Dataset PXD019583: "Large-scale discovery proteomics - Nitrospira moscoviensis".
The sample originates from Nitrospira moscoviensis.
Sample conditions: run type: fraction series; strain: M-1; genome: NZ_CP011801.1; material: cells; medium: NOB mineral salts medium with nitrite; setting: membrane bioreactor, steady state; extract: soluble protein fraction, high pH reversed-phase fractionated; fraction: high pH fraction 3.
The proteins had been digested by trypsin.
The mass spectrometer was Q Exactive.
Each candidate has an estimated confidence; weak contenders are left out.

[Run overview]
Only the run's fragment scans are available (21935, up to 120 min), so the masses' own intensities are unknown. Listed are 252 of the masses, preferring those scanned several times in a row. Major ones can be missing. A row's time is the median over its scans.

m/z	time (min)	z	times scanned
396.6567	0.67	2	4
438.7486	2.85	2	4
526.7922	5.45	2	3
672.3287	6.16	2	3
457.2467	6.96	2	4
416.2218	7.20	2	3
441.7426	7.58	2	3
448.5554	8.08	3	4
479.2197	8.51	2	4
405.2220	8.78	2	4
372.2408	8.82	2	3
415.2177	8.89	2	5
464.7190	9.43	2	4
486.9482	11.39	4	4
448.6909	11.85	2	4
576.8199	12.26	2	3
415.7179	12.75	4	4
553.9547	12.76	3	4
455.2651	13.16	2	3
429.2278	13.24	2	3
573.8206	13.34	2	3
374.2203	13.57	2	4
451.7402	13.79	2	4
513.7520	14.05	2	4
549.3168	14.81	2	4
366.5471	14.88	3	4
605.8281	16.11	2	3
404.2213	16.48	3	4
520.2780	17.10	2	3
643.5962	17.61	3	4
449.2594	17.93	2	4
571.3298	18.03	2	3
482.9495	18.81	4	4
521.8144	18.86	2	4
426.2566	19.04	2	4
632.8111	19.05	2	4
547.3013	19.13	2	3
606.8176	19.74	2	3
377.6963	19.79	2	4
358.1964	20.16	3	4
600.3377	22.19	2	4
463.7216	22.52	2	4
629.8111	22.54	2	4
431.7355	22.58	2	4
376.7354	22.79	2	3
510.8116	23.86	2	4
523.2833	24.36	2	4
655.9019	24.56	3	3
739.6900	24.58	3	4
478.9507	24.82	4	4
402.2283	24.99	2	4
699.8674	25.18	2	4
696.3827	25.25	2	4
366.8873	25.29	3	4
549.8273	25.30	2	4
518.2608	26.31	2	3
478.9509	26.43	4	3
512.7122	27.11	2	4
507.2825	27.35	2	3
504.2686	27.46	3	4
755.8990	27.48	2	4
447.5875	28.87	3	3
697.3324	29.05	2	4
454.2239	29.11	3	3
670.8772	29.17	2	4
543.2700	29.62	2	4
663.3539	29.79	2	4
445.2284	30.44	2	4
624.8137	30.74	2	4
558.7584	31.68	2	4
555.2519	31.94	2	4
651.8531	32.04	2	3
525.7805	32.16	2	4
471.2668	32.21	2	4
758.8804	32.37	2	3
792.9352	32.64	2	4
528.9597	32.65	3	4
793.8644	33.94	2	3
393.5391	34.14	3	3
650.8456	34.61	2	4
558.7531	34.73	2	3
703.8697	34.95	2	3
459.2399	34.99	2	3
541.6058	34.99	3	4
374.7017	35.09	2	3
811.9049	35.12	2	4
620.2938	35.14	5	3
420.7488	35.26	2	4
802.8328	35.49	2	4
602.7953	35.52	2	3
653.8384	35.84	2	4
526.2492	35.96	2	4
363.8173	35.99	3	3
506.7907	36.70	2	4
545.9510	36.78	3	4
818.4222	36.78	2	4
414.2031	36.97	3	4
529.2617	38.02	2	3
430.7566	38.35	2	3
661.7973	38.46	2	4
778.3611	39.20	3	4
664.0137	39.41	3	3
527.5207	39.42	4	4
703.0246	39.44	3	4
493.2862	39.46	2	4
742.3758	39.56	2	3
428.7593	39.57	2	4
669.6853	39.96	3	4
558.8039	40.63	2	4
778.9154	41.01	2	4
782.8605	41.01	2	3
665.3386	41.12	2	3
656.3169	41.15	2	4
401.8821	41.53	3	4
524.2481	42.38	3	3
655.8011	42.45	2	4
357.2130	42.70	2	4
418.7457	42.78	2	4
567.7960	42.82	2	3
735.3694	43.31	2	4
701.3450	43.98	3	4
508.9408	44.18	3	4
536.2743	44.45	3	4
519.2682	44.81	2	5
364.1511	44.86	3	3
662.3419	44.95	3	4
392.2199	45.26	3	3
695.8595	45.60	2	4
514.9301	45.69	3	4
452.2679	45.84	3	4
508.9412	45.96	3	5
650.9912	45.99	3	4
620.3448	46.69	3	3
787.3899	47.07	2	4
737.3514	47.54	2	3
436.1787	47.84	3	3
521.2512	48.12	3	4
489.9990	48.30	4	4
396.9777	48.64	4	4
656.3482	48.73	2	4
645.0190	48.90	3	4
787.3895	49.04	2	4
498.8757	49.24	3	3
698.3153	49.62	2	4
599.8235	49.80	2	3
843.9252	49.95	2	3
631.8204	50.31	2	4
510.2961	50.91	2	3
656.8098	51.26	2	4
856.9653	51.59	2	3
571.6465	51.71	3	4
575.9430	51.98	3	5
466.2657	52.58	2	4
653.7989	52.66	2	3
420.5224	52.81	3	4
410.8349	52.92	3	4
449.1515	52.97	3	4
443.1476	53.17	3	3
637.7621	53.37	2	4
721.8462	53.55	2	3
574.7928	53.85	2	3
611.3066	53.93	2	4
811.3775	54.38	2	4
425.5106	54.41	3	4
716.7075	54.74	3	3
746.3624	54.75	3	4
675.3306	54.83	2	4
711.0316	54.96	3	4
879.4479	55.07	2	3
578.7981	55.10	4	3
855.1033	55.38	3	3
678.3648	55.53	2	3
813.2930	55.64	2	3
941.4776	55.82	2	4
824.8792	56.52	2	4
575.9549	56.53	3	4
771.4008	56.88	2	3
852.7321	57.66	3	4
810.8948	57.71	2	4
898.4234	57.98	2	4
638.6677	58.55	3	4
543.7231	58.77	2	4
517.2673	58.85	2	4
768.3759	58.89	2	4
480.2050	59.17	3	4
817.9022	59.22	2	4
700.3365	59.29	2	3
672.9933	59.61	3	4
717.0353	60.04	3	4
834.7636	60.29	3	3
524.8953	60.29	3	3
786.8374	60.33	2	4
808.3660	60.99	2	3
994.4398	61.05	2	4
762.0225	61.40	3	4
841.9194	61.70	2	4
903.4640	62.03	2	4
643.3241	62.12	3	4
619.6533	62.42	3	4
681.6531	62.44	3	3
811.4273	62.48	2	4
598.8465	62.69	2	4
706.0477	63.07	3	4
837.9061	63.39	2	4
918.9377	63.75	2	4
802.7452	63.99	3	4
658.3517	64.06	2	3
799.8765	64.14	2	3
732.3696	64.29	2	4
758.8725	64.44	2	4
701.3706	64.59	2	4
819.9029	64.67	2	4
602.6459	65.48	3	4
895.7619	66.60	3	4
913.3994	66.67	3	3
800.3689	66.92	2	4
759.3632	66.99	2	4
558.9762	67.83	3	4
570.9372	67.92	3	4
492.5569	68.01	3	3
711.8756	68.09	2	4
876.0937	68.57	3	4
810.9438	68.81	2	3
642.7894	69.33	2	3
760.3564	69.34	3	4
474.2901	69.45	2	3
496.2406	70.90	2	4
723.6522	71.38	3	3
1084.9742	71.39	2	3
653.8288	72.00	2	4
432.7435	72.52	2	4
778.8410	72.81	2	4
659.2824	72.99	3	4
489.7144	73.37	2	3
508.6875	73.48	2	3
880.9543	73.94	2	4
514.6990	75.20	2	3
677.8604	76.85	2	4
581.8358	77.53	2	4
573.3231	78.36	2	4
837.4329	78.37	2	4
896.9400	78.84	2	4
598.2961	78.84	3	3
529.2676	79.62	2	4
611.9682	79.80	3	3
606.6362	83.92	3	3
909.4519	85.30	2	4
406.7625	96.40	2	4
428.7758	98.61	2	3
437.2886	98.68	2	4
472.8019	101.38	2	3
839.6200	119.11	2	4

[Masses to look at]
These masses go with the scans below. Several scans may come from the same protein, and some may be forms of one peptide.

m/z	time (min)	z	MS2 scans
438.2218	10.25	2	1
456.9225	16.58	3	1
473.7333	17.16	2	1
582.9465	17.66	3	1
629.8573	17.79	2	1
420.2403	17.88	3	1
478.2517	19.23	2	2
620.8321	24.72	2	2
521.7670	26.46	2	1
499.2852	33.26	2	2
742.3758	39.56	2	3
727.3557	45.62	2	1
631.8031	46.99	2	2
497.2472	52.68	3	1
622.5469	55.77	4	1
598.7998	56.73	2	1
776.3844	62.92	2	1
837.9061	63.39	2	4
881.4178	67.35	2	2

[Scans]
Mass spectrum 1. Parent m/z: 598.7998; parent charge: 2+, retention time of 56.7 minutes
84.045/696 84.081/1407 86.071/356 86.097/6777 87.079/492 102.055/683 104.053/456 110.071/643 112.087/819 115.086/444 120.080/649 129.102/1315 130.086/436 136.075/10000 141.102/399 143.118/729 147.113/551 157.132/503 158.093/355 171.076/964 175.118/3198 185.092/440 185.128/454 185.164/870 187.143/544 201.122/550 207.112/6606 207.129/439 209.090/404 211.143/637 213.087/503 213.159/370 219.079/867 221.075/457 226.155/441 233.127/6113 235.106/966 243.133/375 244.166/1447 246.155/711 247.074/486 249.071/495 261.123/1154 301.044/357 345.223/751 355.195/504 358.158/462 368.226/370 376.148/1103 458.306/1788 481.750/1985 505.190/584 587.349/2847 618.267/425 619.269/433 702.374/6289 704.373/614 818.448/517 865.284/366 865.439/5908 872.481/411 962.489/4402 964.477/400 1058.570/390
Assignments: 136.075 is imm(Y), 86.097 is imm(L/I), 207.112 is a2, 702.374 is y6, 233.127 is internal YP-CO, 865.439 is y7, 962.489 is y8, 175.118 is y1, 587.349 is y5, 481.750 is y8++, 458.306 is y4, 261.123 is internal YP, 376.148 is internal PYD, 235.106 is b2, 185.164 is internal LV-CO, 112.087 is imm(R-NH3), 345.223 is y3, 246.155 is y2, 84.045 is imm(E-H2O), 102.055 is imm(E), 505.190 is internal PYDE, 358.158 is internal DEL, 243.133 is internal EL, 213.159 is internal LV, 158.093 is y1-NH3
Likeliest peptide: AYPYDELVAR (prob. 99%)

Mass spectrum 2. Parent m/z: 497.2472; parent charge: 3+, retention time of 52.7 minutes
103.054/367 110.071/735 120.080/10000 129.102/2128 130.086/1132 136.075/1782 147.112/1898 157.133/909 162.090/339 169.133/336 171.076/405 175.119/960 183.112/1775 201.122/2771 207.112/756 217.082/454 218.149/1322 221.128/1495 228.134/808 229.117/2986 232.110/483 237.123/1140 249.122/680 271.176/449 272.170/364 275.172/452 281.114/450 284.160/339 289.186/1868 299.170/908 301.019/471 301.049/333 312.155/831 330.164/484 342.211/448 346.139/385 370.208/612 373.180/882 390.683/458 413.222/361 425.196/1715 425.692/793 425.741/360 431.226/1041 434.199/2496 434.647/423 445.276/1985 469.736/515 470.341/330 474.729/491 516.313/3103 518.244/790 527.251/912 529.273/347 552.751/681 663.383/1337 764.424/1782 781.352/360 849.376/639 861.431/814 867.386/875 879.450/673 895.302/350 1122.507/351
Assignments: 120.080 is imm(F), 434.199 is b7++, 425.196 is b7-H2O++, 237.123 is y2, 527.251 is b9++, 867.386 is b7, 425.692 is b7-NH3++, 518.244 is b9-H2O++, 110.071 is imm(H), 849.376 is b7-H2O, 474.729 is b8-H2O++, 390.683 is b6++, 1122.507 is b10-H2O
Likeliest peptide: RIHEDESVSSLFA (prob. 45%)

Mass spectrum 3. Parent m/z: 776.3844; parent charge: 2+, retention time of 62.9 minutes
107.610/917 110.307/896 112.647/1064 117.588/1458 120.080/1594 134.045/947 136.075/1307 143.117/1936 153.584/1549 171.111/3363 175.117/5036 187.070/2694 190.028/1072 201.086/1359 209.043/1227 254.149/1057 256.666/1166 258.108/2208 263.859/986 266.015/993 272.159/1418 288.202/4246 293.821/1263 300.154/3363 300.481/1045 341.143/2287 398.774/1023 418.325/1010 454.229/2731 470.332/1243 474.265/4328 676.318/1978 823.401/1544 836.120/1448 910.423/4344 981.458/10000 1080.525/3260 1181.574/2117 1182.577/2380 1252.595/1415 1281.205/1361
Assignments: 981.458 is y9, 175.117 is y1, 910.423 is y8, 474.265 is y4, 288.202 is y2, 171.111 is b2, 300.154 is b3, 1080.525 is y10, 454.229 is b5-H2O, 187.070 is internal GE, 1182.577 is y11 M+1, 258.108 is internal GEA, 1181.574 is y11, 676.318 is y6, 143.117 is a2, 120.080 is imm(F), 823.401 is y7, 272.159 is a3, 1252.595 is y12, 201.086 is internal EA
Likeliest peptide: LGEATVASFSDGEIR (prob. 99%)

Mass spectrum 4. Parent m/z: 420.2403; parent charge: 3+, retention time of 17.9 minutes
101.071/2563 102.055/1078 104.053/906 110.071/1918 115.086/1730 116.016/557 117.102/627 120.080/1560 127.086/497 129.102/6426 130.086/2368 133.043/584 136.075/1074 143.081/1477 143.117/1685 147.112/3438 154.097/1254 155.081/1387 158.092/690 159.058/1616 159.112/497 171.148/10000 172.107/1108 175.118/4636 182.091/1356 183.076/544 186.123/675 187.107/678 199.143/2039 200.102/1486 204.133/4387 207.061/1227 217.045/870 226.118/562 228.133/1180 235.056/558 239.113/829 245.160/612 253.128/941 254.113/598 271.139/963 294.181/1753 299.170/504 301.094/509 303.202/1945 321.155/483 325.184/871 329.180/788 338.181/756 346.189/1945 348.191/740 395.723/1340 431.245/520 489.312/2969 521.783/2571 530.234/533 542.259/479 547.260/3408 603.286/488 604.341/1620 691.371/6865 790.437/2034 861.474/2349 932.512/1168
Assignments: 171.148 is a2, 691.371 is y6, 175.118 is y1, 489.312 is y4, 521.783 is y10-H2O++, 101.071 is imm(Q), 861.474 is y8, 199.143 is b2, 790.437 is y7, 346.189 is y6++, 604.341 is y5, 395.723 is y7++, 932.512 is y9, 271.139 is internal QAA, 329.180 is internal AAVS, 158.092 is y1-NH3, 245.160 is y4++, 431.245 is y8++, 299.170 is internal VQA
Likeliest peptide: VVQAAVSDSVKR (prob. 99%)

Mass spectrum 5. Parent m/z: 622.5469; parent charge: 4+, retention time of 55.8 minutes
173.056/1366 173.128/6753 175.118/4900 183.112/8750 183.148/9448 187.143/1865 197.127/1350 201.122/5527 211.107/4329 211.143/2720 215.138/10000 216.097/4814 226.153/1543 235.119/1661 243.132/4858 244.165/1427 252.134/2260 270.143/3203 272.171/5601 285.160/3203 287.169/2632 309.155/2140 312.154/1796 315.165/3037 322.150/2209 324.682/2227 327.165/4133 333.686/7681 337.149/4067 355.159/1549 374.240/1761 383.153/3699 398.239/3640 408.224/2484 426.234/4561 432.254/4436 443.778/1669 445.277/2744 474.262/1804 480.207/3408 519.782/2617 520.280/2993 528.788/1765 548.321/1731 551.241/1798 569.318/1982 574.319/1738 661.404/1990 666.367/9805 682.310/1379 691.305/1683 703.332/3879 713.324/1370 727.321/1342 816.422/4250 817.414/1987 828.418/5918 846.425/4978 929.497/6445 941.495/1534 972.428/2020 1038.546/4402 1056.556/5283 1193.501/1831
Assignments: 215.138 is a2, 666.367 is y6, 333.686 is y6++, 175.118 is y1, 243.132 is b2, 432.254 is y4, 285.160 is y5++, 324.682 is y6-H2O++, 322.150 is internal PSH, 569.318 is y5, 312.154 is b3-H2O, 682.310 is y19+++
Likeliest peptide: LESLADPSHIGDIDENDPHSVAR (prob. 90%)

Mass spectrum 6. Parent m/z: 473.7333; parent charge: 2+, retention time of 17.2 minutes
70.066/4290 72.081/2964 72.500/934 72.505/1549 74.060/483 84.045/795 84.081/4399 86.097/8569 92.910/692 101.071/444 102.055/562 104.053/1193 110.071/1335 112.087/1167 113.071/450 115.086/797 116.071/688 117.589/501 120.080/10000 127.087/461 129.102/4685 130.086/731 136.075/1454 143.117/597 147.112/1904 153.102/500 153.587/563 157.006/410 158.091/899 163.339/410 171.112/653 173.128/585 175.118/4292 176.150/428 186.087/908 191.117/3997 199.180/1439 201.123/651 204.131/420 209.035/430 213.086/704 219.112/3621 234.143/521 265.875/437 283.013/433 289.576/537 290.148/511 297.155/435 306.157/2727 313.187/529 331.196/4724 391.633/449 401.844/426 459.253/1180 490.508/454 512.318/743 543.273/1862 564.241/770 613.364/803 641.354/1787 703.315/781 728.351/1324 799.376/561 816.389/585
Assignments: 120.080 is imm(F), 331.196 is y3, 129.102 is y1-H2O, 84.081 is imm(K-NH3), 70.066 is imm(P), 191.117 is a2, 219.112 is b2, 147.112 is y1, 543.273 is y5, 728.351 is y7, 130.086 is y1-NH3, 313.187 is y3-H2O, 234.143 is y2, 290.148 is b3
Likeliest peptide: FAANPDPSK (prob. 99%)

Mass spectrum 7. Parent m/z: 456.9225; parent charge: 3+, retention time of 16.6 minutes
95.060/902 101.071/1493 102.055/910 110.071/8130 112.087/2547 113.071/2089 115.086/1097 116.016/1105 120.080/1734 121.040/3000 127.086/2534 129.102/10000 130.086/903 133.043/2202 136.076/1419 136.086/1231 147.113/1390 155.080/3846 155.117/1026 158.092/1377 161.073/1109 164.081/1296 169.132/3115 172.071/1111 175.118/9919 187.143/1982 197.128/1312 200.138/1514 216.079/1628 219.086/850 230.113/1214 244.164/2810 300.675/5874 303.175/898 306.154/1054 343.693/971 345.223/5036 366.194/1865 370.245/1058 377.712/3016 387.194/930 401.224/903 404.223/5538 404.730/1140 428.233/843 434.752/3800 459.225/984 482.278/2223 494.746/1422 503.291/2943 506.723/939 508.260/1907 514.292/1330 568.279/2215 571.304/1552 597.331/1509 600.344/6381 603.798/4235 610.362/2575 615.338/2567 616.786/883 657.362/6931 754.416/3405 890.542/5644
Assignments: 175.118 is y1, 657.362 is y6, 600.344 is y5, 300.675 is y5++, 404.223 is y3, 754.416 is y7, 377.712 is y7++, 503.291 is y4, 615.338 is b7, 112.087 is imm(R-NH3), 200.138 is b2, 597.331 is b7-H2O, 101.071 is imm(Q), 158.092 is y1-NH3, 514.292 is b6, 370.245 is b4, 387.194 is y3-NH3, 303.175 is y2, 428.233 is y8++
Likeliest peptide: KAIGSGTPGPVTQR (prob. 99%)

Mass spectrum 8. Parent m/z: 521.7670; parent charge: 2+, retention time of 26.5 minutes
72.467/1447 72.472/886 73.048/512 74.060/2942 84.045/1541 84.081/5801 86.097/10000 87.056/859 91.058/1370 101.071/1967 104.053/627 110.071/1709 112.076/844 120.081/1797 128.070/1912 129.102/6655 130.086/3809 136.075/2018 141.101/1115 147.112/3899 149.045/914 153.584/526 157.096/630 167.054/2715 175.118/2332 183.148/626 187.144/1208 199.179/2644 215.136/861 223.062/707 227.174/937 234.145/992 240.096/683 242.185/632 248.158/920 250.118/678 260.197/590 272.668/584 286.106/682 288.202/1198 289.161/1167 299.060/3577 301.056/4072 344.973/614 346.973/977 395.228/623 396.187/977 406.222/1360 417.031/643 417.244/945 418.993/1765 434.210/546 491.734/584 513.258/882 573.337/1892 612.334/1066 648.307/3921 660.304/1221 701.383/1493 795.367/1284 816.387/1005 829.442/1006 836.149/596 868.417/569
Assignments: 129.102 is y1-H2O, 84.081 is imm(K-NH3), 648.307 is b5, 147.112 is y1, 130.086 is y1-NH3, 74.060 is imm(T), 136.075 is imm(Y), 120.081 is imm(F), 406.222 is a3, 795.367 is b6, 248.158 is y2, 513.258 is precursor-NH3++, 87.056 is a1, 250.118 is a2, 395.228 is y3, 434.210 is b3
Likeliest peptide: NYRVDFTK (prob. 95%)

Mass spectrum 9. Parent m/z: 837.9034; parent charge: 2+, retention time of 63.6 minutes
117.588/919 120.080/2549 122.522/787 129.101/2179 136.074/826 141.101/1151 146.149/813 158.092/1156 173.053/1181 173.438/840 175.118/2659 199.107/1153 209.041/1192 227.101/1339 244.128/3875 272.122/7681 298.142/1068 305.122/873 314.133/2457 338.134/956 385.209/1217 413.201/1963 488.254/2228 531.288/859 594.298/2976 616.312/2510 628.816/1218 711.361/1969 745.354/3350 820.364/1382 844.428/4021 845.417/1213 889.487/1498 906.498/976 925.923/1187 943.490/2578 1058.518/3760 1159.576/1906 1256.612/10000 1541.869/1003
Assignments: 1256.612 is y12, 272.122 is b3, 844.428 is y8, 244.128 is a3, 1058.518 is y10, 745.354 is y7, 175.118 is y1, 943.490 is y9, 120.080 is imm(F), 616.312 is y6, 314.133 is internal PTD, 488.254 is y5, 413.201 is internal PTDV, 628.816 is y12++, 173.053 is b2, 158.092 is y1-NH3, 199.107 is internal PT
Likeliest peptide: DGVFPTDVVEQGQGAR (prob. 99%)

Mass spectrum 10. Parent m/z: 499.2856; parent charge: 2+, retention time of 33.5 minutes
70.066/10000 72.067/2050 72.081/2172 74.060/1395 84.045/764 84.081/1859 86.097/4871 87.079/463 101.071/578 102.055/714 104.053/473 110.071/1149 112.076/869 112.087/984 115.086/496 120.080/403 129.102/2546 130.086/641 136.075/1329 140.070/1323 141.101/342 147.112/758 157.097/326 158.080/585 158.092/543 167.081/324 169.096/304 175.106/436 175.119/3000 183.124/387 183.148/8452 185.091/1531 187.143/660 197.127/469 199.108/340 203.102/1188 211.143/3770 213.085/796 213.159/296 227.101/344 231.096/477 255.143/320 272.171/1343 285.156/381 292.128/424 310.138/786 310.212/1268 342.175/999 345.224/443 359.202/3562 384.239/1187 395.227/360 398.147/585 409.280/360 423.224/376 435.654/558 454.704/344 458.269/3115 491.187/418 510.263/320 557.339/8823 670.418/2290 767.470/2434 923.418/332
Assignments: 70.066 is imm(P), 557.339 is y5, 183.148 is internal PI-CO, 86.097 is imm(L/I), 211.143 is internal PI, 359.202 is y3, 458.269 is y4, 175.119 is y1, 767.470 is y7, 670.418 is y6, 72.081 is imm(V), 185.091 is internal PS, 74.060 is imm(T), 310.212 is internal PIV, 203.102 is a2, 384.239 is y7++, 342.175 is y3-NH3, 112.087 is imm(R-NH3), 213.085 is b2-H2O, 310.138 is b3-H2O, 84.045 is imm(E-H2O), 102.055 is a1, 158.092 is y1-NH3, 231.096 is b2, 197.127 is internal VP, 423.224 is b4-H2O, 409.280 is internal PIVV, 199.108 is internal TP, 157.097 is internal PS-CO, 167.081 is internal PS-H2O, 213.159 is internal IV
Likeliest peptide: ETPIVVPSR (prob. 98%)

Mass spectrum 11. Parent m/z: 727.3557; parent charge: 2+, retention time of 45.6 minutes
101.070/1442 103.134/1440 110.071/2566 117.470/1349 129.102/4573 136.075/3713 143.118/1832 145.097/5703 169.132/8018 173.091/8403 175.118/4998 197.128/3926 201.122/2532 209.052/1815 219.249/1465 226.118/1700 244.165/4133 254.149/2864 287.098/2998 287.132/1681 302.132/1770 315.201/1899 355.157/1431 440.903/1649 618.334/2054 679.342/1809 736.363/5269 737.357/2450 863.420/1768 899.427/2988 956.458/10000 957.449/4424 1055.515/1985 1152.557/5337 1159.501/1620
Assignments: 956.458 is y9, 173.091 is b2, 169.132 is internal PV-CO, 145.097 is a2, 1152.557 is y11, 736.363 is y7, 175.118 is y1, 197.128 is internal PV, 136.075 is imm(Y), 899.427 is y8, 254.149 is internal PVG, 1055.515 is y10, 679.342 is y6, 302.132 is b3
Likeliest peptide: TAEPVGYGVNGSFR (prob. 99%)

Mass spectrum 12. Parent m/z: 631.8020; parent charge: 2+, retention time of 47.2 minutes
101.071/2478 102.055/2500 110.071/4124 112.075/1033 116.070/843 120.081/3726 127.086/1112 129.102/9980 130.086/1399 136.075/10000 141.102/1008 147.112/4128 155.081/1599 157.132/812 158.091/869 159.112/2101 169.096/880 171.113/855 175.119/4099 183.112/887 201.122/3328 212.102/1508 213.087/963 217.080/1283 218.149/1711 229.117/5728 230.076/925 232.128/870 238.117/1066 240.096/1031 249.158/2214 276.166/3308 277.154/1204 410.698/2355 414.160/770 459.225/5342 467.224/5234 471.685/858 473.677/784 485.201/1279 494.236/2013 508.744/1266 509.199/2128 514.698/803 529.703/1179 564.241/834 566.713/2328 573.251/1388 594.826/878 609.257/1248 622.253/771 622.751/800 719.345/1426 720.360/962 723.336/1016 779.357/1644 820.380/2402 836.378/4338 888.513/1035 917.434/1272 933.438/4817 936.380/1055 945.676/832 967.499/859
Assignments: 229.117 is b2, 467.224 is y9++, 933.438 is y9, 836.378 is y8, 175.119 is y1, 201.122 is a2, 494.236 is y4, 779.357 is y7, 212.102 is internal PGG, 508.744 is y10-H2O++, 609.257 is y5, 158.091 is y1-NH3
Likeliest peptide: LDTPGGLDTSMR (prob. 99%)

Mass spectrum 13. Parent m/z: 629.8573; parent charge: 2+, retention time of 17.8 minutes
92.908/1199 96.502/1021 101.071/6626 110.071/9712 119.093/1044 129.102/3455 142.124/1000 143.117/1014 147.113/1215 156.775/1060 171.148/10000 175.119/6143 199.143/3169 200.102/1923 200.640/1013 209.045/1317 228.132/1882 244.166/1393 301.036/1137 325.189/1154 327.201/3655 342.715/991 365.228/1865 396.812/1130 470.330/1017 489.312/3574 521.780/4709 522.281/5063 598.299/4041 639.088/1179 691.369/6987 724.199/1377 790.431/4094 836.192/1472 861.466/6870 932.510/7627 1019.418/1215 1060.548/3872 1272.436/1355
The same neutral mass as scan 4, at another charge and at about the same time. Shared peaks include scan 4's b2, y1, y4, y6, y7, y8 and y9.
Assignments: 171.148 is a2, 932.510 is y9, 691.369 is y6, 861.466 is y8, 101.071 is imm(Q), 175.119 is y1, 522.281 is y10-H2O++ M+1, 521.780 is y10-H2O++, 790.431 is y7, 327.201 is b3, 489.312 is y4, 199.143 is b2, 200.102 is internal QA, 228.132 is internal VQ
Likeliest peptide: VVQAAVSDSVKR (prob. 99%)

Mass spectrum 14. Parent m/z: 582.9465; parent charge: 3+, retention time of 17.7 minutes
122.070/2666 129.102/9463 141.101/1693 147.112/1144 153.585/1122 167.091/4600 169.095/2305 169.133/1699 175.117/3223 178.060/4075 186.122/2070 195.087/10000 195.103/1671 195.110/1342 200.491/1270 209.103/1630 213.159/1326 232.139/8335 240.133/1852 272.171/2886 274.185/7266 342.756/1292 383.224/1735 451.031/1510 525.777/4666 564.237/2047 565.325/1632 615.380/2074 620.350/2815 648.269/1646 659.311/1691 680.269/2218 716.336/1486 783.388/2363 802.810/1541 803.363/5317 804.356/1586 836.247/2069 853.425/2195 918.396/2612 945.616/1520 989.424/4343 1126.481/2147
Assignments: 195.087 is b2, 232.139 is y2, 803.363 is y8, 167.091 is a2, 989.424 is y10, 175.117 is y1, 620.350 is b6, 918.396 is y9, 1126.481 is y11, 659.311 is y6, 716.336 is y7
Likeliest peptide: GHNVLVHADSGPTNDGR with an M+1 precursor (prob. 99%)

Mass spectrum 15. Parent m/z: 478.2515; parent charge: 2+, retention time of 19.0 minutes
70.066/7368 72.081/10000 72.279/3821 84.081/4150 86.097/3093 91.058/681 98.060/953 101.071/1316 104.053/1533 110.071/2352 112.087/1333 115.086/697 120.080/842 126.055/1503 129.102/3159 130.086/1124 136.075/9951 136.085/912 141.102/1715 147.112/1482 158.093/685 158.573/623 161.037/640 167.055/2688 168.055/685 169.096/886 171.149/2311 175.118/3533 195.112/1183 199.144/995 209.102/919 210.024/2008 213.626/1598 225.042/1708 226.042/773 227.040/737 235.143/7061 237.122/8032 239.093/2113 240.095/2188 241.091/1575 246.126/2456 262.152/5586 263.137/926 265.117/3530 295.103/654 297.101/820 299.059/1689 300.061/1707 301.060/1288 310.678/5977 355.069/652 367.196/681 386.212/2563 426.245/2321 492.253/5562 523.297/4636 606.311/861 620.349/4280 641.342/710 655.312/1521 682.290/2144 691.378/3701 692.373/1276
Assignments: 136.075 is imm(Y), 237.122 is a2, 70.066 is imm(P), 310.678 is y6++, 262.152 is y5++, 523.297 is y5, 620.349 is y6, 175.118 is y1, 265.117 is b2, 426.245 is y4, 213.626 is y4++, 112.087 is imm(R-NH3), 158.093 is y1-NH3
Likeliest peptide: TYAPPPPGR (prob. 98%)

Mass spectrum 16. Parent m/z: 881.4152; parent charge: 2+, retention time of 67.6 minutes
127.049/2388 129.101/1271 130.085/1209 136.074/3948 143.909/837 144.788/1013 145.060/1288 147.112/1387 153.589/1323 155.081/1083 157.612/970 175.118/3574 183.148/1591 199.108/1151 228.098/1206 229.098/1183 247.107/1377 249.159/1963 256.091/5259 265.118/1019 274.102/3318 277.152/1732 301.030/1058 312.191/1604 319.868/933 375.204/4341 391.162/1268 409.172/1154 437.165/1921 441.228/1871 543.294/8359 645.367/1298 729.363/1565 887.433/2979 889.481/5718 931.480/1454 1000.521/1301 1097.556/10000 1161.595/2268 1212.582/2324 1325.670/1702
Assignments: 1097.556 is y11, 543.294 is y5, 256.091 is b3-H2O, 375.204 is y3, 136.074 is imm(Y), 274.102 is b3, 887.433 is y9, 127.049 is b2-H2O, 1212.582 is y12, 249.159 is internal YL-CO, 437.165 is b4, 277.152 is internal YL, 1325.670 is y13, 729.363 is y7, 147.112 is y1, 1000.521 is y10, 145.060 is b2, 129.101 is y1-H2O, 130.085 is y1-NH3, 229.098 is internal PM, 409.172 is a4
Likeliest peptide: GSEYLDPLGTGEPAPMK (prob. 99%)

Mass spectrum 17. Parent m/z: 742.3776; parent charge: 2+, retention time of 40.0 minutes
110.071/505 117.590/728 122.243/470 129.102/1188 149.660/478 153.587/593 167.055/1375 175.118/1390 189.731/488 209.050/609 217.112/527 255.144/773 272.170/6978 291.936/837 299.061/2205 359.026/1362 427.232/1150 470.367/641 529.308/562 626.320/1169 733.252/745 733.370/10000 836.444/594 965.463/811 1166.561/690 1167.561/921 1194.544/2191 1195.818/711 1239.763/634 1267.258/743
Assignments: none made
Likeliest peptide: no confident match

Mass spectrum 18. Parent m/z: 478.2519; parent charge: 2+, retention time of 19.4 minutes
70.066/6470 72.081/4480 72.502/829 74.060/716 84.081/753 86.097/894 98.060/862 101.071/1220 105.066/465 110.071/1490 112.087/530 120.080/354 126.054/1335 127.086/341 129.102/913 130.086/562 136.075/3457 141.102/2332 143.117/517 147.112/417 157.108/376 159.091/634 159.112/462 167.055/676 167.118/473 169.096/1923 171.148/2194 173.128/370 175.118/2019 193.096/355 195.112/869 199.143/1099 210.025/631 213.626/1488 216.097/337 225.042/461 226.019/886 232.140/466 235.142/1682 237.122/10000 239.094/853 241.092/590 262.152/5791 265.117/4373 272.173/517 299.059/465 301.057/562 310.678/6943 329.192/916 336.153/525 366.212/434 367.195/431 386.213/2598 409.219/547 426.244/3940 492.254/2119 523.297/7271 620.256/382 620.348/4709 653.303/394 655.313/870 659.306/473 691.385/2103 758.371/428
Same precursor as scan 15 and at about the same time. Shared peaks include scan 15's b2, y1, y4, y4++, y5, y5++, y6 and y6++.
Assignments: 237.122 is a2, 523.297 is y5, 310.678 is y6++, 70.066 is imm(P), 262.152 is y5++, 620.348 is y6, 265.117 is b2, 426.244 is y4, 136.075 is imm(Y), 141.102 is internal AP-CO, 691.385 is y7, 175.118 is y1, 169.096 is internal AP, 213.626 is y4++, 329.192 is y3, 195.112 is internal PP, 74.060 is a1, 409.219 is y4-NH3, 112.087 is imm(R-NH3), 336.153 is b3, 167.118 is internal PP-CO, 232.140 is y2, 157.108 is y1-H2O
Likeliest peptide: TYAPPPPGR (prob. 99%)

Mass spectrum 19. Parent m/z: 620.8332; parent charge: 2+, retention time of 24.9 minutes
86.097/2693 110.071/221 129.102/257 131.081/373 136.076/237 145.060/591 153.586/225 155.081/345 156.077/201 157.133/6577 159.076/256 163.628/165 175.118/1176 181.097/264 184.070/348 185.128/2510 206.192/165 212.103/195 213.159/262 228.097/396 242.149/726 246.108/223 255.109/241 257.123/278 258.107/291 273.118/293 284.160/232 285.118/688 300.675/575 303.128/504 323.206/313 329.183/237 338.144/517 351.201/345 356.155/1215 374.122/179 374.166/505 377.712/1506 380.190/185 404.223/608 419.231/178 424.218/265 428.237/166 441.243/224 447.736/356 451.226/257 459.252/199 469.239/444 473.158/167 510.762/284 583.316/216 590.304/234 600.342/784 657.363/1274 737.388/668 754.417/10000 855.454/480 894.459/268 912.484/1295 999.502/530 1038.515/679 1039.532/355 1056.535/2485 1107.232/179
Relative to scan 7, this peptide measures about 128.09 Da lighter. Shared peaks include scan 7's y1, y3, y5, y6, y7, y7++ and y8++. Shifted by that mass: that scan's b4 to 242.149 (b3 here).
Assignments: 754.417 is y7, 157.133 is a2, 86.097 is imm(L/I), 185.128 is b2, 1056.535 is y11, 377.712 is y7++, 912.484 is y9, 657.363 is y6, 175.118 is y1, 600.342 is y5, 242.149 is b3, 1038.515 is y11-H2O, 737.388 is y7-NH3, 404.223 is y3, 145.060 is internal GS, 303.128 is internal GSGT, 855.454 is y8, 469.239 is b6-H2O, 228.097 is internal SGT-H2O, 131.081 is internal GT-CO, 447.736 is y9-H2O++, 155.081 is internal PG, 351.201 is internal PGPV, 159.076 is internal GT, 329.183 is b4, 246.108 is internal SGT, 583.316 is y5-NH3, 419.231 is y8-H2O++, 428.237 is y8++
Likeliest peptide: AIGSGTPGPVTQR (prob. 99%)

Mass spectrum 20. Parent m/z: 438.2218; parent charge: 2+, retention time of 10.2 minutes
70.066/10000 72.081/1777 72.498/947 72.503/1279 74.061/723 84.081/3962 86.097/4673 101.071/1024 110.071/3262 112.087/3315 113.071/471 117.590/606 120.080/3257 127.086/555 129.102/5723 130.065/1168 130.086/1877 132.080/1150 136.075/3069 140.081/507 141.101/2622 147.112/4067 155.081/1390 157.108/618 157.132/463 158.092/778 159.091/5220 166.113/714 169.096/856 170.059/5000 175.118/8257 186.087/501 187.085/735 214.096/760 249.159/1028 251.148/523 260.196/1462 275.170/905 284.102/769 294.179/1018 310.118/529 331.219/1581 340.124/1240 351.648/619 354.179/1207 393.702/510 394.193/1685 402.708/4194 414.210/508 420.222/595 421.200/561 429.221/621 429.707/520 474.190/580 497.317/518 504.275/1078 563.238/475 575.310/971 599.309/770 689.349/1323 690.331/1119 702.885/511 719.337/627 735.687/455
Assignments: 129.102 is y1-H2O, 159.091 is imm(W), 147.112 is y1, 84.081 is imm(K-NH3), 130.086 is y1-NH3, 689.349 is y7, 504.275 is y5, 101.071 is imm(Q), 575.310 is y6, 275.170 is y3, 284.102 is b2-NH3, 74.061 is imm(T), 429.221 is precursor-H2O++, 429.707 is precursor-NH3++
Likeliest peptide: WNATQGAK (prob. 99%)

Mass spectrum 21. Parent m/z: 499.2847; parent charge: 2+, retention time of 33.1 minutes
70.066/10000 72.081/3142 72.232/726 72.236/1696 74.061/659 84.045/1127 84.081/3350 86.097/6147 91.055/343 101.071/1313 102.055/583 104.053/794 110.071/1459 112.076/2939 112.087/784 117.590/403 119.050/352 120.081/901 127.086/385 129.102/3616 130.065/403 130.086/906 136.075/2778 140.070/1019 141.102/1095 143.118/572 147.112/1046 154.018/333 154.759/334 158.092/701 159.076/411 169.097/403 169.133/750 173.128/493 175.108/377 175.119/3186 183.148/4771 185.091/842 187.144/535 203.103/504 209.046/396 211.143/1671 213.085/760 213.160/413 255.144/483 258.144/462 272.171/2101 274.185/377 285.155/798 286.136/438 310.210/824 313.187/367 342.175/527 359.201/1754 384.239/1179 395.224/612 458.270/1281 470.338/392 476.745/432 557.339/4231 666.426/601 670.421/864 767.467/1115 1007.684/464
The same precursor as scan 10 and at about the same time. Shared peaks include that scan's y1, y3, y4, y5, y6, y7 and y7++.
Assignments: 70.066 is imm(P), 86.097 is imm(L/I), 183.148 is internal PI-CO, 557.339 is y5, 175.119 is y1, 72.081 is imm(V), 359.201 is y3, 211.143 is internal PI, 458.270 is y4, 384.239 is y7++, 84.045 is imm(E-H2O), 767.467 is y7, 670.421 is y6, 185.091 is internal PS, 310.210 is internal PIV, 112.087 is imm(R-NH3), 213.085 is b2-H2O, 158.092 is y1-NH3, 74.061 is imm(T), 102.055 is a1, 342.175 is y3-NH3, 203.103 is a2, 213.160 is internal IV
Likeliest peptide: ETPIVVPSR (prob. 95%)

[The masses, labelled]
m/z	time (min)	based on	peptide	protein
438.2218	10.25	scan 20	WNATQGAK	NAD-dependent epimerase/dehydratase (A0A0K2GFS2)
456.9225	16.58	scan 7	KAIGSGTPGPVTQR	ilvE
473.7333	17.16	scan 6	FAANPDPSK	Plastocyanin-like domain-containing protein (A0A0K2GIY6)
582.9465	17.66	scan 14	GHNVLVHADSGPTNDGR with an M+1 precursor	Metallo-beta-lactamase domain-containing protein (A0A0K2GIW5)
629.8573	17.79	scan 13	VVQAAVSDSVKR	asparagine synthase (glutamine-hydrolyzing) (A0A0K2GGA1)
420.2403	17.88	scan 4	VVQAAVSDSVKR	asparagine synthase (glutamine-hydrolyzing) (A0A0K2GGA1)
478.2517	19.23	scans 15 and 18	TYAPPPPGR	gspF
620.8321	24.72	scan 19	AIGSGTPGPVTQR	ilvE
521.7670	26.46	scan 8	NYRVDFTK	NAD-dependent epimerase/dehydratase (A0A0K2GFS2)
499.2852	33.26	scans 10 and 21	ETPIVVPSR	Metallo-beta-lactamase domain-containing protein (A0A0K2GIW5)
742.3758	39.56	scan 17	unlabelled	-
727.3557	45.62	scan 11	TAEPVGYGVNGSFR	Plastocyanin-like domain-containing protein (A0A0K2GIY6)
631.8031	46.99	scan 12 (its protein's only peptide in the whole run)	LDTPGGLDTSMR	Membrane-bound serine protease (A0A0K2G882) (rests on one peptide)
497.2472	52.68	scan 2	RIHEDESVSSLFA (only a guess)	prsA, if the peptide is right
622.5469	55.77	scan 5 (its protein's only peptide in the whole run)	LESLADPSHIGDIDENDPHSVAR	Putative Regulatory protein, FmdB family (A0A0K2G8X6) (rests on one peptide)
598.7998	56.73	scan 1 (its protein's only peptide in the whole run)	AYPYDELVAR	site-specific DNA-methyltransferase (adenine-specific) (A0A0K2GBR2) (rests on one peptide)
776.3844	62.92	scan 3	LGEATVASFSDGEIR	prsA
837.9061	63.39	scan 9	DGVFPTDVVEQGQGAR	gspF
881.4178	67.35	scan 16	GSEYLDPLGTGEPAPMK	Plastocyanin-like domain-containing protein (A0A0K2GIY6)

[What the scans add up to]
- Scans 6, 11 and 16: 3 peptides of Plastocyanin-like domain-containing protein (NITMOv2_4529, A0A0K2GIY6). These scans cover residues 299-315, 986-999 and 1074-1082 of its 1610 residues.
- Scans 7 and 19: 2 peptides of branched-chain-amino-acid transaminase (ilvE, A0A0K2GI80). These scans cover residues 263-276 of its 290 residues.
- Scans 8 and 20: 2 peptides of NAD-dependent epimerase/dehydratase (NITMOv2_3409, A0A0K2GFS2). These scans cover residues 271-278 and 290-297 of its 342 residues.
- Scans 9, 15 and 18: 2 peptides of General secretion pathway protein F (gspF, A0A0K2GC48). These scans cover residues 35-50 and 57-65 of its 410 residues.
- Scans 10, 14 and 21: 2 peptides of Metallo-beta-lactamase domain-containing protein (NITMOv2_4524, A0A0K2GIW5). These scans cover residues 283-291 and 355-371 of its 542 residues.